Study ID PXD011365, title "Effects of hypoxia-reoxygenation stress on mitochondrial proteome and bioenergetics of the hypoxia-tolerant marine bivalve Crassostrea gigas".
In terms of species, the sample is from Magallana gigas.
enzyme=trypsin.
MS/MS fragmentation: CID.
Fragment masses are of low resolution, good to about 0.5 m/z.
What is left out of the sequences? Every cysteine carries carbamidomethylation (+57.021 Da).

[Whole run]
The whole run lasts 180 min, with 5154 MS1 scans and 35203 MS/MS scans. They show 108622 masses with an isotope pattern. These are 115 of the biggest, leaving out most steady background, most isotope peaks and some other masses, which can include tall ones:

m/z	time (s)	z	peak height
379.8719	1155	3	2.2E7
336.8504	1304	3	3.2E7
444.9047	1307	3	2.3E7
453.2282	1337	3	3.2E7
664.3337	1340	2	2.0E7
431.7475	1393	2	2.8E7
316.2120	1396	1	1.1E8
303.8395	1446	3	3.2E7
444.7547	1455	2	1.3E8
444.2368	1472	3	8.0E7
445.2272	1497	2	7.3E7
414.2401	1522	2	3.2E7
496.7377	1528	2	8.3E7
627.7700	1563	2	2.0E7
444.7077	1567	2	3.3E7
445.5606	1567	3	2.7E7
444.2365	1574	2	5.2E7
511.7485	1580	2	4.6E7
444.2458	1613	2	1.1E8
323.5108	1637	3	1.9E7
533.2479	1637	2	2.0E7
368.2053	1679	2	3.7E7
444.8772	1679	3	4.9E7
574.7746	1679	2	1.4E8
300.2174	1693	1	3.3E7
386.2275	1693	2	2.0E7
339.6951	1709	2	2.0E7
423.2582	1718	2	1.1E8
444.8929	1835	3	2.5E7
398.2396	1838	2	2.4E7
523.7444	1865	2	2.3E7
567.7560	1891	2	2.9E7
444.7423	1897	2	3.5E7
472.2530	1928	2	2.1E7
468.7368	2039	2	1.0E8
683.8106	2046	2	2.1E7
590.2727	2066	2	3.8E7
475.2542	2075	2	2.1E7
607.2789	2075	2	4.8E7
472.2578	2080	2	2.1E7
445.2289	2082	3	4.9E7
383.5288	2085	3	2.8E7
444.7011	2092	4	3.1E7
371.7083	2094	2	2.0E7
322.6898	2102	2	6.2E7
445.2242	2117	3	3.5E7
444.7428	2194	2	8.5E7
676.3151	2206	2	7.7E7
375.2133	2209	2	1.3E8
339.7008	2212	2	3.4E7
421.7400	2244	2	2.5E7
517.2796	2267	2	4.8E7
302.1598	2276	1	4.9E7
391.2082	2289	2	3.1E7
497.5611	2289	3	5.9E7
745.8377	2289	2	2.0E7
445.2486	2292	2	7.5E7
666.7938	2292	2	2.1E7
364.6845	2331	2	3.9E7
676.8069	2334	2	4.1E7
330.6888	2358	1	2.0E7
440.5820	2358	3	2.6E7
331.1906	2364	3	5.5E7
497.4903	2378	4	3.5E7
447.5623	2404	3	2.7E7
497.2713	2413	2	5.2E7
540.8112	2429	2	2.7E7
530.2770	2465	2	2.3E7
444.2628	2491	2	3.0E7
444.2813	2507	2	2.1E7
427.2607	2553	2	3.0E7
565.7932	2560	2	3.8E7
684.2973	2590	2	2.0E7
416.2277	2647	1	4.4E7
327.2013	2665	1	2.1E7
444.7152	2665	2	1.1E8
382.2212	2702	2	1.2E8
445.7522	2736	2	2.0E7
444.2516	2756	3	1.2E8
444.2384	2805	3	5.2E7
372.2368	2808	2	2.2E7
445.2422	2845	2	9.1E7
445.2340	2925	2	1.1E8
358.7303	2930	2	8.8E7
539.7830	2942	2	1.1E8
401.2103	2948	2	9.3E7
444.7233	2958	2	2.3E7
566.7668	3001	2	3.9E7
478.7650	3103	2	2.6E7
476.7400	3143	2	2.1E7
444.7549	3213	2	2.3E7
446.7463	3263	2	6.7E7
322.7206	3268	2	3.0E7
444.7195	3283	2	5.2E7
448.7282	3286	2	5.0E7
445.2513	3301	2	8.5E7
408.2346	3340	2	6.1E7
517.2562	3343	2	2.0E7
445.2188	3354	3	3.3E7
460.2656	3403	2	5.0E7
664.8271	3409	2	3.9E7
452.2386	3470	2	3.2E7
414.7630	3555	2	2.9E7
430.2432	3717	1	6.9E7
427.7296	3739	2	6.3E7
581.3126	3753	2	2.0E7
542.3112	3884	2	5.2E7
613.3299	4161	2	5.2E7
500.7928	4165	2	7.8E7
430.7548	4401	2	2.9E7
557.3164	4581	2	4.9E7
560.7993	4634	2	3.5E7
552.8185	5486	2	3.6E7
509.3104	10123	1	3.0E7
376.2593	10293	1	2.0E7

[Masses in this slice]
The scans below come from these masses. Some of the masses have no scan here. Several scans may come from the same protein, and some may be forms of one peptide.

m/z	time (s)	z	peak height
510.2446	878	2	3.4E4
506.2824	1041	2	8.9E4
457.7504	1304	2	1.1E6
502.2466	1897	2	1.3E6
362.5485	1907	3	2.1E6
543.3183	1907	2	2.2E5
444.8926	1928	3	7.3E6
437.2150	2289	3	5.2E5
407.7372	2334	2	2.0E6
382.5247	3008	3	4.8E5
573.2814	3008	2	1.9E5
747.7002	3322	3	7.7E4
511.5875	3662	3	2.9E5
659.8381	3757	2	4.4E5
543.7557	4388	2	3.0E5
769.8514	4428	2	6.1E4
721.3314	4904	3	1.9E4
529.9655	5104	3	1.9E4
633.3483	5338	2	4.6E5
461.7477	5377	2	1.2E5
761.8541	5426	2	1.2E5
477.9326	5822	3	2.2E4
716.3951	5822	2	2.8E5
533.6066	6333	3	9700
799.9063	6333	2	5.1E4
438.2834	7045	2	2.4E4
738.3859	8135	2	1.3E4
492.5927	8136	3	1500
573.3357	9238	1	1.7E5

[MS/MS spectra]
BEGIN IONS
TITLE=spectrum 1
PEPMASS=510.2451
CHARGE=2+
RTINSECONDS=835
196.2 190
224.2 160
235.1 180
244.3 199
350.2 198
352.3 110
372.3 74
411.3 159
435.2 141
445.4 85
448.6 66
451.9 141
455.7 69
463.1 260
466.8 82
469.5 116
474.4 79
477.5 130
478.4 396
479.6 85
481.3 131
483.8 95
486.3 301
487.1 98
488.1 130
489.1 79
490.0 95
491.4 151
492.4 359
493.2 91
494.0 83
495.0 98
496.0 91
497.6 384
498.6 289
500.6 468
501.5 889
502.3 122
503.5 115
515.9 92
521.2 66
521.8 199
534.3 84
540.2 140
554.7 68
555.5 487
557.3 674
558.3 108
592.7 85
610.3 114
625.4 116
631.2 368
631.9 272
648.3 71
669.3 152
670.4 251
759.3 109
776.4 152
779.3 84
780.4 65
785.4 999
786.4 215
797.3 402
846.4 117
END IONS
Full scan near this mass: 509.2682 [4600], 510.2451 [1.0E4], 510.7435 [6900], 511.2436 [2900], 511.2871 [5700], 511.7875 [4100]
Call: SM[+15.9949]DLANQPK
Confidence: very strong
Alternatives: nothing close
Fragment annotation: 235.1 b2; 244.3 y2; 350.2 b3; 372.3 y3; 463.1 b4; 466.8 y8^2; 486.3 y4; 487.1 y4 M+1; 501.5 precursor-H2O^2; 534.3 b5; 557.3 y5; 558.3 y5 M+1; 631.2 b6-NH3; 648.3 b6; 670.4 y6; 759.3 b7-NH3; 776.4 b7; 785.4 y7; 786.4 y7 M+1

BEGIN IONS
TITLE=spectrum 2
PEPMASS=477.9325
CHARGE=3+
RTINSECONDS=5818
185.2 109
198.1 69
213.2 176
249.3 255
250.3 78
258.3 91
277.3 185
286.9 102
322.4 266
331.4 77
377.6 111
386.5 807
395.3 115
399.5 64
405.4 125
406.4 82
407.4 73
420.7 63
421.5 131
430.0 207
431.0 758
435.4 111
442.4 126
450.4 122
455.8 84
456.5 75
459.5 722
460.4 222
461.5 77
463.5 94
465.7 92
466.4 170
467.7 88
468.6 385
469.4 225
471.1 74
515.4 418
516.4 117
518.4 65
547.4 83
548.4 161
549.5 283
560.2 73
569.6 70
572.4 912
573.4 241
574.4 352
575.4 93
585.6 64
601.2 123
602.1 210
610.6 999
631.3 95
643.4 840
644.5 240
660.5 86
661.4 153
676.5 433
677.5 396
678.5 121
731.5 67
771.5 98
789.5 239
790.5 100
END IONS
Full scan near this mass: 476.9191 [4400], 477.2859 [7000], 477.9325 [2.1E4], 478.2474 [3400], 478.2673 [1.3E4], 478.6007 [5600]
Call: LVFDVSQAGPGTLK
Confidence: strong
Alternatives: nothing close
Fragment annotation: 185.2 a2; 213.2 b2; 258.3 y5^2; 286.9 y6^2; 322.4 y7^2; 386.5 y8^2; 395.3 b7^2; 430.0 y9^2; 431.0 b8^2; 450.4 b9-H2O^2; 459.5 b9^2; 515.4 y5; 516.4 y5 M+1; 572.4 y6; 573.4 y6 M+1; 574.4 b5; 575.4 b5 M+1; 610.6 y12^2; 643.4 y7 or b13^2; 661.4 b6; 771.5 y8; 789.5 b7; 790.5 b7 M+1

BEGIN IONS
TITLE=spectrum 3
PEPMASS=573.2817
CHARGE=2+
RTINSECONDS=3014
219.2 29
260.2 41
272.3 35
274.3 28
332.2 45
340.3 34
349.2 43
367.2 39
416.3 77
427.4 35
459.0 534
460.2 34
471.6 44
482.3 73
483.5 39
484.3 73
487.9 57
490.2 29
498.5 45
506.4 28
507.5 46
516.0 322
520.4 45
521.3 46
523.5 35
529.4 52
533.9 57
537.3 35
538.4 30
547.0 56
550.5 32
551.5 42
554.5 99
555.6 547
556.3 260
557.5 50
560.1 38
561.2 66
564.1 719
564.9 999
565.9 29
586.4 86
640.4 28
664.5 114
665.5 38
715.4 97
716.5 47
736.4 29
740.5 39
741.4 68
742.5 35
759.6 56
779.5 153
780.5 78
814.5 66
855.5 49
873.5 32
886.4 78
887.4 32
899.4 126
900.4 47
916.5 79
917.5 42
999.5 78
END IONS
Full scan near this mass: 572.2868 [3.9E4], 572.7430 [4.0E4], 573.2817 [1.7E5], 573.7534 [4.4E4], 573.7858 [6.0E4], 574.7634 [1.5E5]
Call: DNHDGTFVLK
Confidence: strong
Alternatives: nothing close
Fragment annotation: 260.2 y2; 349.2 b3-H2O; 367.2 b3; 459.0 y8^2; 482.3 b4; 506.4 y4; 516.0 y9^2; 564.1 precursor-H2O^2; 640.4 b6; 664.5 y6; 665.5 y6 M+1; 779.5 y7; 780.5 y7 M+1; 886.4 b8; 887.4 b8 M+1; 899.4 y8-NH3; 900.4 y8-NH3 M+1; 916.5 y8; 917.5 y8 M+1; 999.5 b9

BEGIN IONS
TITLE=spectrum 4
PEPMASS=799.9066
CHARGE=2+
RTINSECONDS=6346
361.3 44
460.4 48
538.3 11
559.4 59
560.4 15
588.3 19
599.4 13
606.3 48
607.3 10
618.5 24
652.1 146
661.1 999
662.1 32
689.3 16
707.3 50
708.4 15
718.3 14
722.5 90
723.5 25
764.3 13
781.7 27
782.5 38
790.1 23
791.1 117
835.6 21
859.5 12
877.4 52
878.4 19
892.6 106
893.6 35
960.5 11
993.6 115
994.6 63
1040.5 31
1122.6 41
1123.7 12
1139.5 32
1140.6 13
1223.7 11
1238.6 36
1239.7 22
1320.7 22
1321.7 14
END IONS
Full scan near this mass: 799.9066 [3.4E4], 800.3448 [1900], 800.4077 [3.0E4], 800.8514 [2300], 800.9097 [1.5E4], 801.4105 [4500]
Call: YDPTETGLYVVSVR
Confidence: very strong
Alternatives: nothing close
Fragment annotation: 361.3 y3; 460.4 y4; 559.4 y5; 560.4 y5 M+1; 588.3 b5-H2O; 606.3 b5; 607.3 b5 M+1; 652.1 y12-H2O^2; 661.1 y12^2; 689.3 b6-H2O; 707.3 b6; 708.4 b6 M+1; 722.5 y6; 723.5 y6 M+1; 764.3 b7; 791.1 precursor-H2O^2; 835.6 y7; 877.4 b8; 878.4 b8 M+1; 892.6 y8; 893.6 y8 M+1; 993.6 y9; 994.6 y9 M+1; 1040.5 b9; 1122.6 y10; 1123.7 y10 M+1; 1139.5 b10; 1140.6 b10 M+1; 1238.6 b11; 1239.7 b11 M+1; 1320.7 y12; 1321.7 y12 M+1

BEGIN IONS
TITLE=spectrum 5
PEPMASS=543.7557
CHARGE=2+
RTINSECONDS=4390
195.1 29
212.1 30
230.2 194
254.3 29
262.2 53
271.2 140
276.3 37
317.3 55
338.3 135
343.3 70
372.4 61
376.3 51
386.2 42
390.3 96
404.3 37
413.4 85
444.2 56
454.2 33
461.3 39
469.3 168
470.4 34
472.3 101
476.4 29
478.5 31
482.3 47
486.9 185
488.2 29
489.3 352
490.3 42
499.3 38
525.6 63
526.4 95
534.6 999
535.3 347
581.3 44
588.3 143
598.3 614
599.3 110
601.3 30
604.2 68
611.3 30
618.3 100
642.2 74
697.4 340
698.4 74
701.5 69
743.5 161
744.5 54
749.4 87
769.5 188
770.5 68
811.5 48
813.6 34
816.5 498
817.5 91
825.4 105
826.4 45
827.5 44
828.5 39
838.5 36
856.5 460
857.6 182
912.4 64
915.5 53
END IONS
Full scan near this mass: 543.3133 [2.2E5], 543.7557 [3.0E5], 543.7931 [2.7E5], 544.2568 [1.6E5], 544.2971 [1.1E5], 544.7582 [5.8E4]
Call: GGFQVEMYR
Confidence: very strong
Alternatives: nothing close
Fragment annotation: 262.2 b3; 338.3 y2; 390.3 b4; 413.4 y6^2; 461.3 a5; 469.3 y3; 470.4 y3 M+1; 472.3 b5-NH3; 486.9 y7^2; 489.3 b5; 490.3 b5 M+1; 534.6 precursor-H2O^2; 581.3 y4-NH3; 598.3 y4; 599.3 y4 M+1; 601.3 b6-NH3; 618.3 b6; 697.4 y5; 698.4 y5 M+1; 749.4 b7; 825.4 y6; 826.4 y6 M+1; 912.4 b8

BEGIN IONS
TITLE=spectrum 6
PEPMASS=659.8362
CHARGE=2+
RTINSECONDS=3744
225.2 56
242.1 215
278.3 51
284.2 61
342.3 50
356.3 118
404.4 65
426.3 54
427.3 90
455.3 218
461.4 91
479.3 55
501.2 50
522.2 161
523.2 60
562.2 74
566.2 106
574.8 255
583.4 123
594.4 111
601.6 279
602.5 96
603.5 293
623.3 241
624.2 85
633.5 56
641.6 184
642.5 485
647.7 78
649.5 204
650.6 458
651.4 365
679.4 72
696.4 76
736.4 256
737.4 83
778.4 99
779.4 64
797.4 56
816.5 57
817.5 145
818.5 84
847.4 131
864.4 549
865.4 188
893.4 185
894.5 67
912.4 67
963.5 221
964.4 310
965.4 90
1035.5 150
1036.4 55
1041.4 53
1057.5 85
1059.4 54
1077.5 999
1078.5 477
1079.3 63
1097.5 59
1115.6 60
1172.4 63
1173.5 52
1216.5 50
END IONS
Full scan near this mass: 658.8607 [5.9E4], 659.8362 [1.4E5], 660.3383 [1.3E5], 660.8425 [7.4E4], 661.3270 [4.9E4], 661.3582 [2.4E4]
Call: IQNVQLTDEMK
Confidence: very strong
Alternatives: nothing close
Fragment annotation: 225.2 b2-NH3; 242.1 b2; 278.3 y2; 356.3 b3; 427.3 a4; 455.3 b4; 522.2 y4; 523.2 y4 M+1; 583.4 b5; 594.4 y10-H2O^2; 603.5 y10^2; 623.3 y5; 624.2 y5 M+1; 650.6 precursor-H2O^2; 679.4 b6-NH3; 696.4 b6; 736.4 y6; 737.4 y6 M+1; 797.4 b7; 847.4 y7-NH3; 864.4 y7; 865.4 y7 M+1; 912.4 b8; 963.5 y8; 1041.4 b9; 1059.4 y9-H2O; 1077.5 y9; 1078.5 y9 M+1; 1172.4 b10; 1173.5 b10 M+1

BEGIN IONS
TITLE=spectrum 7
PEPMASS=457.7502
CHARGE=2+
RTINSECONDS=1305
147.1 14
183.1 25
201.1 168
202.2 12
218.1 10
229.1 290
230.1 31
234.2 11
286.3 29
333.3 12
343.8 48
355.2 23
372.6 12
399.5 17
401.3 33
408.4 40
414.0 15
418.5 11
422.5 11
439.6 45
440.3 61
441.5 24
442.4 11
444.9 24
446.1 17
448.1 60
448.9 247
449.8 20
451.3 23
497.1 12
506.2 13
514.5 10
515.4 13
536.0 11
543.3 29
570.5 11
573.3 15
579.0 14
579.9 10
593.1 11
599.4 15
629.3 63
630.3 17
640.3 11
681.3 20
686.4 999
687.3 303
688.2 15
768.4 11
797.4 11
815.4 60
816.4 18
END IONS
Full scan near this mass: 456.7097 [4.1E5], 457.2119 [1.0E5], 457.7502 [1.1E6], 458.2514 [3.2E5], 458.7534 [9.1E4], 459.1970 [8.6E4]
Call: VEGPNSIAK
Confidence: strong
Alternatives: nothing close
Fragment annotation: 201.1 a2 or y2-NH3; 229.1 b2; 286.3 b3; 343.8 y7^2; 355.2 a4; 401.3 y4-NH3; 408.4 y8^2; 448.9 precursor-H2O^2; 629.3 y6; 630.3 y6 M+1; 686.4 y7; 687.3 y7 M+1; 815.4 y8; 816.4 y8 M+1

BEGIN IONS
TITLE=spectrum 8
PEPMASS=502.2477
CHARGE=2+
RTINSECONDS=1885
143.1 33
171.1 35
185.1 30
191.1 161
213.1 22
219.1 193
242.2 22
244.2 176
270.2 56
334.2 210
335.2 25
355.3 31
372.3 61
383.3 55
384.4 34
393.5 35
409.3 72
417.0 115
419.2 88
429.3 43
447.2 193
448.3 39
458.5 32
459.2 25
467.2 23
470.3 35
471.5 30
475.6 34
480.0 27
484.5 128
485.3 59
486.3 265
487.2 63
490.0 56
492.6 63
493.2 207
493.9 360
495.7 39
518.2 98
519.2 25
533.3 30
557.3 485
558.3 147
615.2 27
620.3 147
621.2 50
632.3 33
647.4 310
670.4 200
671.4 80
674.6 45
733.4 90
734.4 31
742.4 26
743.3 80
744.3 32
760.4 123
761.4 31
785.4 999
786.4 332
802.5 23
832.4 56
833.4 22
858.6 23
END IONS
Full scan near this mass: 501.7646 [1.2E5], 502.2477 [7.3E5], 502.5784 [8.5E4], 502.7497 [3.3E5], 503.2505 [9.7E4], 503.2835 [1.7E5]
Relative to scan 1, this peptide measures about 15.99 Da lighter. Shared peaks include that scan's y2, y3, y4, y5, y6 and y7. Moved by the same mass: that scan's b2 to 219.1, b3 to 334.2, b4 to 447.2, b5 to 518.2, b6 to 632.3.
Call: SMDLANQPK
Confidence: very strong
Alternatives: nothing close
Fragment annotation: 191.1 a2; 219.1 b2; 244.2 y2; 334.2 b3; 372.3 y3; 419.2 a4; 429.3 b4-H2O; 447.2 b4; 448.3 b4 M+1; 486.3 y4; 487.2 y4 M+1; 493.2 precursor-H2O^2; 518.2 b5; 519.2 b5 M+1; 557.3 y5; 558.3 y5 M+1; 615.2 b6-NH3; 632.3 b6; 670.4 y6; 671.4 y6 M+1; 742.4 b7-H2O; 743.3 b7-NH3; 744.3 b7-NH3 M+1; 760.4 b7; 761.4 b7 M+1; 785.4 y7; 786.4 y7 M+1

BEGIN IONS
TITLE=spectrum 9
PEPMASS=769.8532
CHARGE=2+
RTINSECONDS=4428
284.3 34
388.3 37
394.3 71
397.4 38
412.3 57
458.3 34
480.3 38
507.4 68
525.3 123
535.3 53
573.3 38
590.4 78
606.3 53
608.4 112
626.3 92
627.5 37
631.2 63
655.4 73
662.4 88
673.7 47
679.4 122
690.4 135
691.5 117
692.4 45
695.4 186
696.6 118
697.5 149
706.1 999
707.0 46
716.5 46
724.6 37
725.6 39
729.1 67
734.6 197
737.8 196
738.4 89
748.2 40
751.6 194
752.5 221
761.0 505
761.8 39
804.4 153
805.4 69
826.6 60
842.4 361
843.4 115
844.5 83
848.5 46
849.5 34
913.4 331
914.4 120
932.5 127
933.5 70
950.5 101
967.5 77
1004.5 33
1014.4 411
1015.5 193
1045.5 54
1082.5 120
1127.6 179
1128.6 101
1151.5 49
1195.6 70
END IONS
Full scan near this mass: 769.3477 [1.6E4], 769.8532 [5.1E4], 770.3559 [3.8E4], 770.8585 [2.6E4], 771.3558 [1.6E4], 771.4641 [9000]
Call: AGPGELTAFCM[+15.9949]GPSK
Confidence: very strong
Alternatives: nothing close
Fragment annotation: 388.3 y4; 394.3 b5-H2O; 412.3 b5; 507.4 b6-H2O; 525.3 b6; 535.3 y5; 608.4 b7-H2O; 626.3 b7; 627.5 b7 M+1; 679.4 b8-H2O; 695.4 y6; 697.5 b8; 706.1 y13^2; 734.6 y14^2; 761.0 precursor-H2O^2; 826.6 b9-H2O; 842.4 y7; 843.4 y7 M+1; 913.4 y8; 914.4 y8 M+1; 1004.5 b10; 1014.4 y9; 1015.5 y9 M+1; 1127.6 y10; 1128.6 y10 M+1; 1151.5 b11

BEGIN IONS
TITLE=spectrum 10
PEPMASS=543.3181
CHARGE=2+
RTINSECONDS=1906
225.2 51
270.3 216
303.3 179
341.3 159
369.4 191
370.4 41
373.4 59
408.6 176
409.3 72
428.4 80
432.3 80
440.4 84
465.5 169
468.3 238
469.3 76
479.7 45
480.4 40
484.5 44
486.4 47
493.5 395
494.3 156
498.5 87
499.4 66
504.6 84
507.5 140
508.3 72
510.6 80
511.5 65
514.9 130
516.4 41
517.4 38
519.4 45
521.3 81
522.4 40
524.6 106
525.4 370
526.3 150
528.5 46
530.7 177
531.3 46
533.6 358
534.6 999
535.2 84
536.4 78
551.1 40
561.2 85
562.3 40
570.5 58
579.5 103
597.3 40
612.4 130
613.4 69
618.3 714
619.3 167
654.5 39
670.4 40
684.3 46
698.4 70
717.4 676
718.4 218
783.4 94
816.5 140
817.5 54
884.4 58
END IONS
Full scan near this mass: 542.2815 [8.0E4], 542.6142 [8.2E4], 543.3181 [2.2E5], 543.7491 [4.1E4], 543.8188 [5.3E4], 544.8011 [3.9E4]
Call: VGLVVGEEKR
Confidence: very strong
Alternatives: nothing close
Fragment annotation: 270.3 b3; 303.3 y2; 341.3 a4; 369.4 b4; 370.4 b4 M+1; 432.3 y3; 440.4 a5; 465.5 y8^2; 468.3 b5; 469.3 b5 M+1; 525.4 b6; 526.3 b6 M+1; 534.6 precursor-H2O^2; 561.2 y4; 562.3 y4 M+1; 618.3 y5; 619.3 y5 M+1; 654.5 b7; 717.4 y6; 718.4 y6 M+1; 783.4 b8; 816.5 y7; 817.5 y7 M+1

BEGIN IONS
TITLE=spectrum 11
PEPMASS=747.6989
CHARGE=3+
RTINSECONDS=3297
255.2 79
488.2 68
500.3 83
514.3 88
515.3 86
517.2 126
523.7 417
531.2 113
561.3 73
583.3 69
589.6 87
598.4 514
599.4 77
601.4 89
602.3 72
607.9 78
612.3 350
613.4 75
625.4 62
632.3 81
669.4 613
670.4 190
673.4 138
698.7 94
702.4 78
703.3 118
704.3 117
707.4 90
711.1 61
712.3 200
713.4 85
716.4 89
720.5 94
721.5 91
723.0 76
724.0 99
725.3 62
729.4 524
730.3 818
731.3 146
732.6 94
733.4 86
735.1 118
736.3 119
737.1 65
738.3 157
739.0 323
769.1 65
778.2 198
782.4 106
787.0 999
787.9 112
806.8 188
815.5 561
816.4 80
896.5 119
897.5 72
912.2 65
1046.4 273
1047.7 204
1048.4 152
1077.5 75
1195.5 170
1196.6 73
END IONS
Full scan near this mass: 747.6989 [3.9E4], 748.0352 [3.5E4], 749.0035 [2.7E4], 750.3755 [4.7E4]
Call: RPSGSSSSDNAPAMNIGPPTAVK
Confidence: strong
Alternatives: nothing close
Fragment annotation: 488.2 b10^2; 514.3 y10^2; 515.3 y5; 523.7 b11^2; 598.4 y12^2; 607.9 b13^2; 612.3 y6; 613.4 y6 M+1; 669.4 y7; 670.4 y7 M+1; 673.4 b14^2; 730.3 b15^2; 782.4 y8; 787.0 b16^2; 806.8 b17-NH3^2 or b17-H2O^2; 815.5 b17^2; 896.5 y9; 897.5 y9 M+1; 1046.4 b11; 1195.5 y12; 1196.6 y12 M+1

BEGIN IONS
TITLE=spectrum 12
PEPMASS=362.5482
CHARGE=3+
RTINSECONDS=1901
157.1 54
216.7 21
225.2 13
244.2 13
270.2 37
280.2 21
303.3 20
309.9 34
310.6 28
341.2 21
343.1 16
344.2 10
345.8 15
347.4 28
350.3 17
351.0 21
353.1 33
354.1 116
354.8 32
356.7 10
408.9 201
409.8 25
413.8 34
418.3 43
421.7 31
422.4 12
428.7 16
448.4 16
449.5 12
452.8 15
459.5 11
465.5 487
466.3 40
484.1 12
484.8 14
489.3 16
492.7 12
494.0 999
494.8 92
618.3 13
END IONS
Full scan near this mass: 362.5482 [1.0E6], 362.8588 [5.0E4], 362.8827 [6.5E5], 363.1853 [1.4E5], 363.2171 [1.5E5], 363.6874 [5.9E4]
Call: VGLVVGEEKR
Confidence: very strong
Alternatives: nothing close
Fragment annotation: 216.7 y3^2; 270.2 b3; 309.9 y5^2; 408.9 y7^2; 465.5 y8^2; 494.0 y9^2

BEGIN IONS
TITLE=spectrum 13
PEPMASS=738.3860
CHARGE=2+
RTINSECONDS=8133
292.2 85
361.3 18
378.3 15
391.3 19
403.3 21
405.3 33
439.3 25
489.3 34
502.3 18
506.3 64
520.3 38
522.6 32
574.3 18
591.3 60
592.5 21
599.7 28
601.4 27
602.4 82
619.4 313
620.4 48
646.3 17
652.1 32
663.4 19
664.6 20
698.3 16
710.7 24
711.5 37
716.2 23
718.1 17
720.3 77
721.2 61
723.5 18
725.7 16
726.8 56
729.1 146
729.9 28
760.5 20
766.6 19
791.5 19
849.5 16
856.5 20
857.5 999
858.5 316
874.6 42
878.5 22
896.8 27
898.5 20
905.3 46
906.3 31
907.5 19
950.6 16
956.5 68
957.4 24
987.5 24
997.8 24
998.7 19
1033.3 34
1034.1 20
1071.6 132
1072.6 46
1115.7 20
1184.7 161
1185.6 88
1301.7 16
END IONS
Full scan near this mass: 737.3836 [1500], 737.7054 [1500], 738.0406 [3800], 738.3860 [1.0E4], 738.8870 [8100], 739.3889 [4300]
Call: YQIDVPSALQWR
Confidence: very strong
Alternatives: nothing close
Fragment annotation: 292.2 b2; 361.3 y2; 405.3 b3; 489.3 y3; 502.3 b4-H2O; 520.3 b4; 591.3 a5; 601.4 b5-H2O; 602.4 y4; 619.4 b5; 620.4 b5 M+1; 729.1 precursor-H2O^2; 857.5 y7; 858.5 y7 M+1; 874.6 b8; 956.5 y8; 957.4 y8 M+1; 987.5 b9; 1071.6 y9; 1072.6 y9 M+1; 1115.7 b10; 1184.7 y10; 1185.6 y10 M+1; 1301.7 b11

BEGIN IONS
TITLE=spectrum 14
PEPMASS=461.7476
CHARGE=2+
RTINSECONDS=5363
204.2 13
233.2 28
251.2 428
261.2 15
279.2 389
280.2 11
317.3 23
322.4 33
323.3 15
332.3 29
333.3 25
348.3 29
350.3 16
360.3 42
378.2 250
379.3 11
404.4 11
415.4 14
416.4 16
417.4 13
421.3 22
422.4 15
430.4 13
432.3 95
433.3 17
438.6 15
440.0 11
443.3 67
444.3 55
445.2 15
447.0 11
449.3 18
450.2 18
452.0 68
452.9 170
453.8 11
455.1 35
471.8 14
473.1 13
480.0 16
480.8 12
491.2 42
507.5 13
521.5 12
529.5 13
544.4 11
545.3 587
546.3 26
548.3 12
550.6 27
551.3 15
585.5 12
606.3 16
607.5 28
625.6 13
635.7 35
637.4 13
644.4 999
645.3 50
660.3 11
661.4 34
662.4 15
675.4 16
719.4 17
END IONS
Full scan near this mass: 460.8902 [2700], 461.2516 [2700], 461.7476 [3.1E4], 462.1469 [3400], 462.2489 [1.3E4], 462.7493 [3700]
Call: DYVLDLGK
Confidence: very strong
Alternatives: nothing close
Fragment annotation: 251.2 a2; 279.2 b2; 317.3 y3; 360.3 b3-H2O; 378.2 b3; 379.3 b3 M+1; 432.3 y4; 433.3 y4 M+1; 452.9 precursor-H2O^2; 491.2 b4; 545.3 y5; 546.3 y5 M+1; 644.4 y6; 645.3 y6 M+1

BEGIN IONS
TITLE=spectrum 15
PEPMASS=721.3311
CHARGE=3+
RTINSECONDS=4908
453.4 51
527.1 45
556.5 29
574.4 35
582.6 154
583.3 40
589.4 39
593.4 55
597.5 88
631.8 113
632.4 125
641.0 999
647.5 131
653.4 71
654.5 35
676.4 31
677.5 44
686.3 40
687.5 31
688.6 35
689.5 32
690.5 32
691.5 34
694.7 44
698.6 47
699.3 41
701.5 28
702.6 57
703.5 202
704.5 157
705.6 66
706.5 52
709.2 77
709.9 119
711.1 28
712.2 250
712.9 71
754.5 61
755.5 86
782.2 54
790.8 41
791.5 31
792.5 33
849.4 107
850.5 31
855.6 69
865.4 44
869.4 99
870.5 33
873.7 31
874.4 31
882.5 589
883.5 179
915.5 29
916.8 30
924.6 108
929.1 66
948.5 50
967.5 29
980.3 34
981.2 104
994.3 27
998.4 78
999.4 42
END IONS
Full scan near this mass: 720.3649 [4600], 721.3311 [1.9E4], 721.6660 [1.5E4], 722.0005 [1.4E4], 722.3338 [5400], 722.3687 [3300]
Call: SNLTSHLEPGQEDTAEFMR
Confidence: very strong
Alternatives: nothing close
Fragment annotation: 453.4 y3; 582.6 y4 or b11^2; 641.0 y11^2; 647.5 b12^2; 653.4 y5; 654.5 y5 M+1; 754.5 y6; 755.5 b14^2; 869.4 y7; 870.5 y7 M+1; 882.5 b8; 883.5 b8 M+1; 924.6 y16^2; 981.2 y17^2; 998.4 y8; 999.4 y8 M+1

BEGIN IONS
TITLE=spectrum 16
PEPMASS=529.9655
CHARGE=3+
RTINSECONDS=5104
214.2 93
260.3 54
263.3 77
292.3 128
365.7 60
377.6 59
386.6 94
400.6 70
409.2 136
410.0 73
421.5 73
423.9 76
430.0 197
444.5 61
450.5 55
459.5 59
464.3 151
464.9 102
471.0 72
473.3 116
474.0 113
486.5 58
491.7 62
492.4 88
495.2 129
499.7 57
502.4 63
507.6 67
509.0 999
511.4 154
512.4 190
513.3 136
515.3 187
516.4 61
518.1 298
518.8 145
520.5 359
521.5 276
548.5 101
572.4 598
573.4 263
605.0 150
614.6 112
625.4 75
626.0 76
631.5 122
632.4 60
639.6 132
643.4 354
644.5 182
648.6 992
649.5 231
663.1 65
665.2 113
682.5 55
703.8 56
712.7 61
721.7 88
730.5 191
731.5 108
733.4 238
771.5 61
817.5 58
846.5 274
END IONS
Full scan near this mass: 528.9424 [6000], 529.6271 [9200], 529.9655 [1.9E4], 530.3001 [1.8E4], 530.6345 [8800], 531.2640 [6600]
Relative to scan 2, this peptide measures about 156.10 Da heavier. Recurring here: that scan's y5, y6, y8, y8^2 and y9^2. Moved by the same mass, divided by the ion's charge: that scan's b5 to 730.5 (b6 here), b6 to 817.5 (b7 here), b7^2 to 473.3 (b8^2 here), b8^2 to 509.0 (b9^2 here).
Call: RLVFDVSQAGPGTLK
Confidence: very strong
Alternatives: nothing close
Fragment annotation: 260.3 y2; 386.6 y8^2; 409.2 b7^2; 430.0 y9^2; 473.3 b8^2; 509.0 b9^2; 515.3 y5; 572.4 y6; 573.4 y6 M+1; 614.6 b12^2; 631.5 b5; 632.4 b5 M+1; 643.4 y7; 644.5 y7 M+1; 665.2 b13^2; 721.7 b14^2; 730.5 b6; 731.5 b6 M+1; 771.5 y8; 817.5 b7

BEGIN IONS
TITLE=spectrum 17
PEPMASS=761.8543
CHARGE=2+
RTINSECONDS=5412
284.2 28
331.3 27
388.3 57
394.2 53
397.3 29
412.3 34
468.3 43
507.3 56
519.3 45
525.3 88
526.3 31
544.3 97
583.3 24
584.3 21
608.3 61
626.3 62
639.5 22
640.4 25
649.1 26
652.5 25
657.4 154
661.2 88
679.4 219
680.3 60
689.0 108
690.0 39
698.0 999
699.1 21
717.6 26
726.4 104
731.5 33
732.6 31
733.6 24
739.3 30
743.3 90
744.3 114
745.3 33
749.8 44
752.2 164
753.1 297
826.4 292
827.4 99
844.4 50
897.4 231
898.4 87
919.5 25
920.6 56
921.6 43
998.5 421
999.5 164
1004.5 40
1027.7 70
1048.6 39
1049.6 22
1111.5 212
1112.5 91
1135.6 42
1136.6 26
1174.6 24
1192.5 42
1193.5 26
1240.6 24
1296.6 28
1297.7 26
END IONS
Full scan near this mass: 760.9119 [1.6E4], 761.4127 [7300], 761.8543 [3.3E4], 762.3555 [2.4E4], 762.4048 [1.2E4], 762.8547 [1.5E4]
Against scan 9, the neutral mass is about 16.00 Da lighter. Recurring here: that scan's b5, b6, b7, b10 and y4. Shifted by that mass: that scan's b11 to 1135.6, y5 to 519.3, y7 to 826.4, y8 to 897.4, y9 to 998.5.
Call: AGPGELTAFCMGPSK
Confidence: very strong
Alternatives: nothing close
Fragment annotation: 331.3 y3; 388.3 y4; 394.2 b5-H2O; 412.3 b5; 507.3 b6-H2O; 519.3 y5; 525.3 b6; 526.3 b6 M+1; 608.3 b7-H2O; 626.3 b7; 679.4 y6 or b8-H2O; 689.0 y13-H2O^2; 698.0 y13^2; 726.4 y14^2; 753.1 precursor-H2O^2; 826.4 y7; 827.4 y7 M+1; 844.4 b9; 897.4 y8; 898.4 y8 M+1; 998.5 y9; 999.5 y9 M+1; 1004.5 b10; 1111.5 y10; 1112.5 y10 M+1; 1135.6 b11; 1136.6 b11 M+1; 1174.6 b12-H2O; 1192.5 b12; 1193.5 b12 M+1; 1240.6 y11

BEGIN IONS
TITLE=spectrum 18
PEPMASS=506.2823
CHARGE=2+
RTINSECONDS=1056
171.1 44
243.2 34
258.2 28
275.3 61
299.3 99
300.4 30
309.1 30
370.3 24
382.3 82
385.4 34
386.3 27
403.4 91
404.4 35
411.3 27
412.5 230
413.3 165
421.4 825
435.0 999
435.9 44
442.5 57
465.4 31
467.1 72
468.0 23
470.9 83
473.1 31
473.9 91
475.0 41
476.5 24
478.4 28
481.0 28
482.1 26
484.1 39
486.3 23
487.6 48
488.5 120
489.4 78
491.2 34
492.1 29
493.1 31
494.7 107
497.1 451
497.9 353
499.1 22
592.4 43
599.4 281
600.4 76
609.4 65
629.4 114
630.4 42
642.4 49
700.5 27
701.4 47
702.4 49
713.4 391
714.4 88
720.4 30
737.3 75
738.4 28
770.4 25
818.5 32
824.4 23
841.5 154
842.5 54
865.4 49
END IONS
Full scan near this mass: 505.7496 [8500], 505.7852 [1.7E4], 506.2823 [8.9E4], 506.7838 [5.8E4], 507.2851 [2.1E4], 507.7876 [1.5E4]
Call: AVQNPVQQK
Confidence: very strong
Alternatives: nothing close
Fragment annotation: 171.1 b2; 258.2 y2-NH3; 275.3 y2; 299.3 b3; 403.4 y3; 404.4 y3 M+1; 421.4 y7^2; 470.9 y8^2; 497.1 precursor-H2O^2; 592.4 b6-NH3; 599.4 y5; 600.4 y5 M+1; 609.4 b6; 713.4 y6; 714.4 y6 M+1; 720.4 b7-NH3; 737.3 b7; 738.4 b7 M+1; 824.4 y7-NH3; 841.5 y7; 842.5 y7 M+1; 865.4 b8

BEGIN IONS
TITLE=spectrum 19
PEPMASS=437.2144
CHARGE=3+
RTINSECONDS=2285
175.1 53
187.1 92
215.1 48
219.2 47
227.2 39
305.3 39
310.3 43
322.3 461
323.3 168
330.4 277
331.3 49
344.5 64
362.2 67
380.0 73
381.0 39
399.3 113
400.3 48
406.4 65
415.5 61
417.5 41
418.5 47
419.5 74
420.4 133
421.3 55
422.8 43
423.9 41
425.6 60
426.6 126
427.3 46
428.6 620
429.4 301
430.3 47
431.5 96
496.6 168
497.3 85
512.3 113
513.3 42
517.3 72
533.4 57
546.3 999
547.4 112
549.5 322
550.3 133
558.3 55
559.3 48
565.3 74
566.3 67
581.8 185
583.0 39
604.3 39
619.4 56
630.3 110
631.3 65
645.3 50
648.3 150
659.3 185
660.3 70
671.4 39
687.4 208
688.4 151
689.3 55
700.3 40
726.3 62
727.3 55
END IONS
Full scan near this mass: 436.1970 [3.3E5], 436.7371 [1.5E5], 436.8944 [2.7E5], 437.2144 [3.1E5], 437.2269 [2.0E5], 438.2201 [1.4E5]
Call: unassigned

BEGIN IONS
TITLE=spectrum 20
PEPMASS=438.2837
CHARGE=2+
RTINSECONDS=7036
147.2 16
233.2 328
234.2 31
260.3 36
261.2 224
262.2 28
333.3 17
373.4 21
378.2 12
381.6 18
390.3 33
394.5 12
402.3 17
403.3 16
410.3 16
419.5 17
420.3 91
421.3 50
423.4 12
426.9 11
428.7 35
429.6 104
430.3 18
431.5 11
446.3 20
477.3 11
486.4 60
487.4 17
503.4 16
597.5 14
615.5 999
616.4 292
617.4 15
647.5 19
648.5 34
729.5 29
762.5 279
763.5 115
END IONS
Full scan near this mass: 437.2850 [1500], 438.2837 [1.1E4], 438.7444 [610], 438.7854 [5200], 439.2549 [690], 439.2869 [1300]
Call: FLELLIK
Confidence: very strong
Alternatives: nothing close
Fragment annotation: 233.2 a2; 260.3 y2; 261.2 b2; 373.4 y3; 390.3 b3; 429.6 precursor-H2O^2; 486.4 y4; 487.4 y4 M+1; 503.4 b4; 615.5 y5; 616.4 b5; 617.4 b5 M+1; 729.5 b6

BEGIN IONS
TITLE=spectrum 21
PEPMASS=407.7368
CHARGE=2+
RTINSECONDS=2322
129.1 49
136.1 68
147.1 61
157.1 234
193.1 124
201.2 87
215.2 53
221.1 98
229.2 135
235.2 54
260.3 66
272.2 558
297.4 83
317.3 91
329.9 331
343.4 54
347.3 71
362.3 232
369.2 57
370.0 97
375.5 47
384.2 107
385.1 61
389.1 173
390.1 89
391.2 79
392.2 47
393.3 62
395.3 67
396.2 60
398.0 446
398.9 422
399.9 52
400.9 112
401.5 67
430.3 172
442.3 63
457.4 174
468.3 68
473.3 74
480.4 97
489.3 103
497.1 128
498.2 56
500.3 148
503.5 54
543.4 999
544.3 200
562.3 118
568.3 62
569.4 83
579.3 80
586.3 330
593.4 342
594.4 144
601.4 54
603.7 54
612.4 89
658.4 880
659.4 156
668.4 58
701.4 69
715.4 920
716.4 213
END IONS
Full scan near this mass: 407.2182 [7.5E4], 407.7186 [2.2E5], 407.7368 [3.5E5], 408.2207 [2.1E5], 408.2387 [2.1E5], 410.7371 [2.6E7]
Call: VGDPVSLK
Confidence: very strong
Alternatives: nothing close
Fragment annotation: 147.1 y1; 157.1 b2; 260.3 y2; 272.2 b3 or y5^2; 329.9 y6^2; 347.3 y3; 369.2 b4; 468.3 b5; 543.4 y5; 544.3 y5 M+1; 658.4 y6; 659.4 y6 M+1; 668.4 b7; 715.4 y7; 716.4 y7 M+1

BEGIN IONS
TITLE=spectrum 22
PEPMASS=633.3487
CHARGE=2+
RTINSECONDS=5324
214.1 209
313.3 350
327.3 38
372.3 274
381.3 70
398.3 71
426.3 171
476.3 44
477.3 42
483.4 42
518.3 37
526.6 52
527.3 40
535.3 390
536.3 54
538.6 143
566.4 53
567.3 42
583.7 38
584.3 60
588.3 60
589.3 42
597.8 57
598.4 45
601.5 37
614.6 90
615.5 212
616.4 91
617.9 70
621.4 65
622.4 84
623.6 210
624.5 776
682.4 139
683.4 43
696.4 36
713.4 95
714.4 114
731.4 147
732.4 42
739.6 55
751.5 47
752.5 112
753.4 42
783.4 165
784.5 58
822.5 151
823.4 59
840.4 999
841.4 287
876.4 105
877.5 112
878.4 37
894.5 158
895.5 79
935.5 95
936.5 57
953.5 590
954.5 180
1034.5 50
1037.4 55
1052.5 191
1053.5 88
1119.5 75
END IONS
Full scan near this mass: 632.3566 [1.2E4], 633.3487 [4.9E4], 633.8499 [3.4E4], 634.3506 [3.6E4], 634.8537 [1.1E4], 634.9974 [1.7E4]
Call: VNVIGTFYPQK
Confidence: very strong
Alternatives: nothing close
Fragment annotation: 214.1 b2; 313.3 b3; 372.3 y3; 398.3 a4; 426.3 b4; 483.4 b5; 535.3 y4; 536.3 y4 M+1; 566.4 b6-H2O; 584.3 b6; 624.5 precursor-H2O^2; 682.4 y5; 683.4 y5 M+1; 713.4 b7-H2O; 714.4 b7-NH3; 731.4 b7; 732.4 b7 M+1; 783.4 y6; 784.5 y6 M+1; 822.5 y7-H2O; 840.4 y7; 841.4 y7 M+1; 876.4 b8-H2O; 877.5 b8-NH3; 878.4 b8-NH3 M+1; 894.5 b8; 895.5 b8 M+1; 935.5 y8-H2O; 953.5 y8; 954.5 y8 M+1; 1034.5 y9-H2O; 1052.5 y9; 1053.5 y9 M+1; 1119.5 b10

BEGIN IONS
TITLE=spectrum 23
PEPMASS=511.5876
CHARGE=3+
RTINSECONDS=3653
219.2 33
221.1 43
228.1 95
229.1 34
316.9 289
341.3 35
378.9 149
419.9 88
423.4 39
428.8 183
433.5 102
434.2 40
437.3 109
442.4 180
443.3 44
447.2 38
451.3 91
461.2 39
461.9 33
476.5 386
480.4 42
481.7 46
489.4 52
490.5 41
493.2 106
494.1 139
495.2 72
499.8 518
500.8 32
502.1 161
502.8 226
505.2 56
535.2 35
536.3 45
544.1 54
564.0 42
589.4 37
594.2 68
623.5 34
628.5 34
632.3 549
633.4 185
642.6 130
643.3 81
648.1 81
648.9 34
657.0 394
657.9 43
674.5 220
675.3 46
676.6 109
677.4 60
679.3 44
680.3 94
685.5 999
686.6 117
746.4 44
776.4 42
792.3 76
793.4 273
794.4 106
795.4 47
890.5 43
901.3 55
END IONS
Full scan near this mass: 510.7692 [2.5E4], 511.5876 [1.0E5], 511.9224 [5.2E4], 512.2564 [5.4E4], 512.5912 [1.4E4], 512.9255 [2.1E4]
Call: YGGEHVNGSPFQLK
Confidence: very strong
Alternatives: nothing close
Fragment annotation: 221.1 b2; 316.9 y5^2; 442.4 b9-H2O^2; 451.3 b9^2; 499.8 b10^2; 535.2 y4; 544.1 b5; 632.3 y5; 633.4 y5 M+1; 648.1 y12-H2O^2; 657.0 y12^2; 685.5 y13^2; 776.4 y7; 890.5 y8; 901.3 b9

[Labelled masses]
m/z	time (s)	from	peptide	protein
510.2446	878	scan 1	SM[+15.9949]DLANQPK	non-specific serine/threonine protein kinase (K1RBU9)
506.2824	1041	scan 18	AVQNPVQQK	Ig-like domain-containing protein (A0A8W8KSR3)
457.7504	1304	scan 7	VEGPNSIAK	Filamin-B (A0A8W8IRX2)
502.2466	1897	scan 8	SMDLANQPK	non-specific serine/threonine protein kinase (K1RBU9)
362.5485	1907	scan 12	VGLVVGEEKR	Filamin-B (A0A8W8IRX2)
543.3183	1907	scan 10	VGLVVGEEKR	Filamin-B (A0A8W8IRX2)
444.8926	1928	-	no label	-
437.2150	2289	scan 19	no label	-
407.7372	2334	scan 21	VGDPVSLK	Ig-like domain-containing protein (A0A8W8KSR3)
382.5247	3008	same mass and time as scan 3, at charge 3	DNHDGTFVLK	Filamin-B (A0A8W8IRX2)
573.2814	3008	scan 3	DNHDGTFVLK	Filamin-B (A0A8W8IRX2)
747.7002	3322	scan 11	RPSGSSSSDNAPAMNIGPPTAVK	non-specific serine/threonine protein kinase (K1RBU9)
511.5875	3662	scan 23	YGGEHVNGSPFQLK	Filamin-B (A0A8W8IRX2)
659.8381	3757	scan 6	IQNVQLTDEMK	Ig-like domain-containing protein (A0A8W8KSR3)
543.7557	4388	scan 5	GGFQVEMYR	Filamin-B (A0A8W8IRX2)
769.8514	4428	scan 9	AGPGELTAFCM[+15.9949]GPSK	Filamin-B (A0A8W8IRX2)
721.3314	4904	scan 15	SNLTSHLEPGQEDTAEFMR	Uncharacterized protein (K1R0F9)
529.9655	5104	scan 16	RLVFDVSQAGPGTLK	Filamin-B (A0A8W8IRX2)
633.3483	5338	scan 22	VNVIGTFYPQK	Filamin-B (A0A8W8IRX2)
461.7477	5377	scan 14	DYVLDLGK	Ig-like domain-containing protein (A0A8W8KSR3)
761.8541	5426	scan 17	AGPGELTAFCMGPSK	Filamin-B (A0A8W8IRX2)
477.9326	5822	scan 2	LVFDVSQAGPGTLK	Filamin-B (A0A8W8IRX2)
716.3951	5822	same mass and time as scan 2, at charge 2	LVFDVSQAGPGTLK	Filamin-B (A0A8W8IRX2)
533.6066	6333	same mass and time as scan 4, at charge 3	YDPTETGLYVVSVR	Filamin-B (A0A8W8IRX2)
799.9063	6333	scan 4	YDPTETGLYVVSVR	Filamin-B (A0A8W8IRX2)
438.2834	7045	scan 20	FLELLIK	Golgi-specific brefeldin A-resistance guanine nucleotide exchange factor 1 (K1PI78)
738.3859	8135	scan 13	YQIDVPSALQWR	Ig-like domain-containing protein (A0A8W8KSR3)
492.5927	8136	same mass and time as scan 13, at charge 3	YQIDVPSALQWR	Ig-like domain-containing protein (A0A8W8KSR3)
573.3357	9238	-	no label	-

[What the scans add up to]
- Scans 1, 8 and 11: 2 peptides of non-specific serine/threonine protein kinase (CGI_10026549, K1RBU9, Magallana gigas). These scans cover residues 10-32 and 234-242 of its 479 residues.
- Scans 2, 3, 4, 5, 7, 9, 10, 12, 16, 17, 22 and 23: 10 peptides of Filamin-B (A0A8W8IRX2, Magallana gigas). These scans cover residues 389-397, 461-484, 635-645, 671-685, 693-702, 717-730, 780-788 and 800-813 of its 861 residues.
- Scans 6, 13, 14, 18 and 21: 5 peptides of Ig-like domain-containing protein (A0A8W8KSR3, Magallana gigas). These scans cover residues 90-101, 104-114, 154-161, 191-198 and 234-242 of its 364 residues.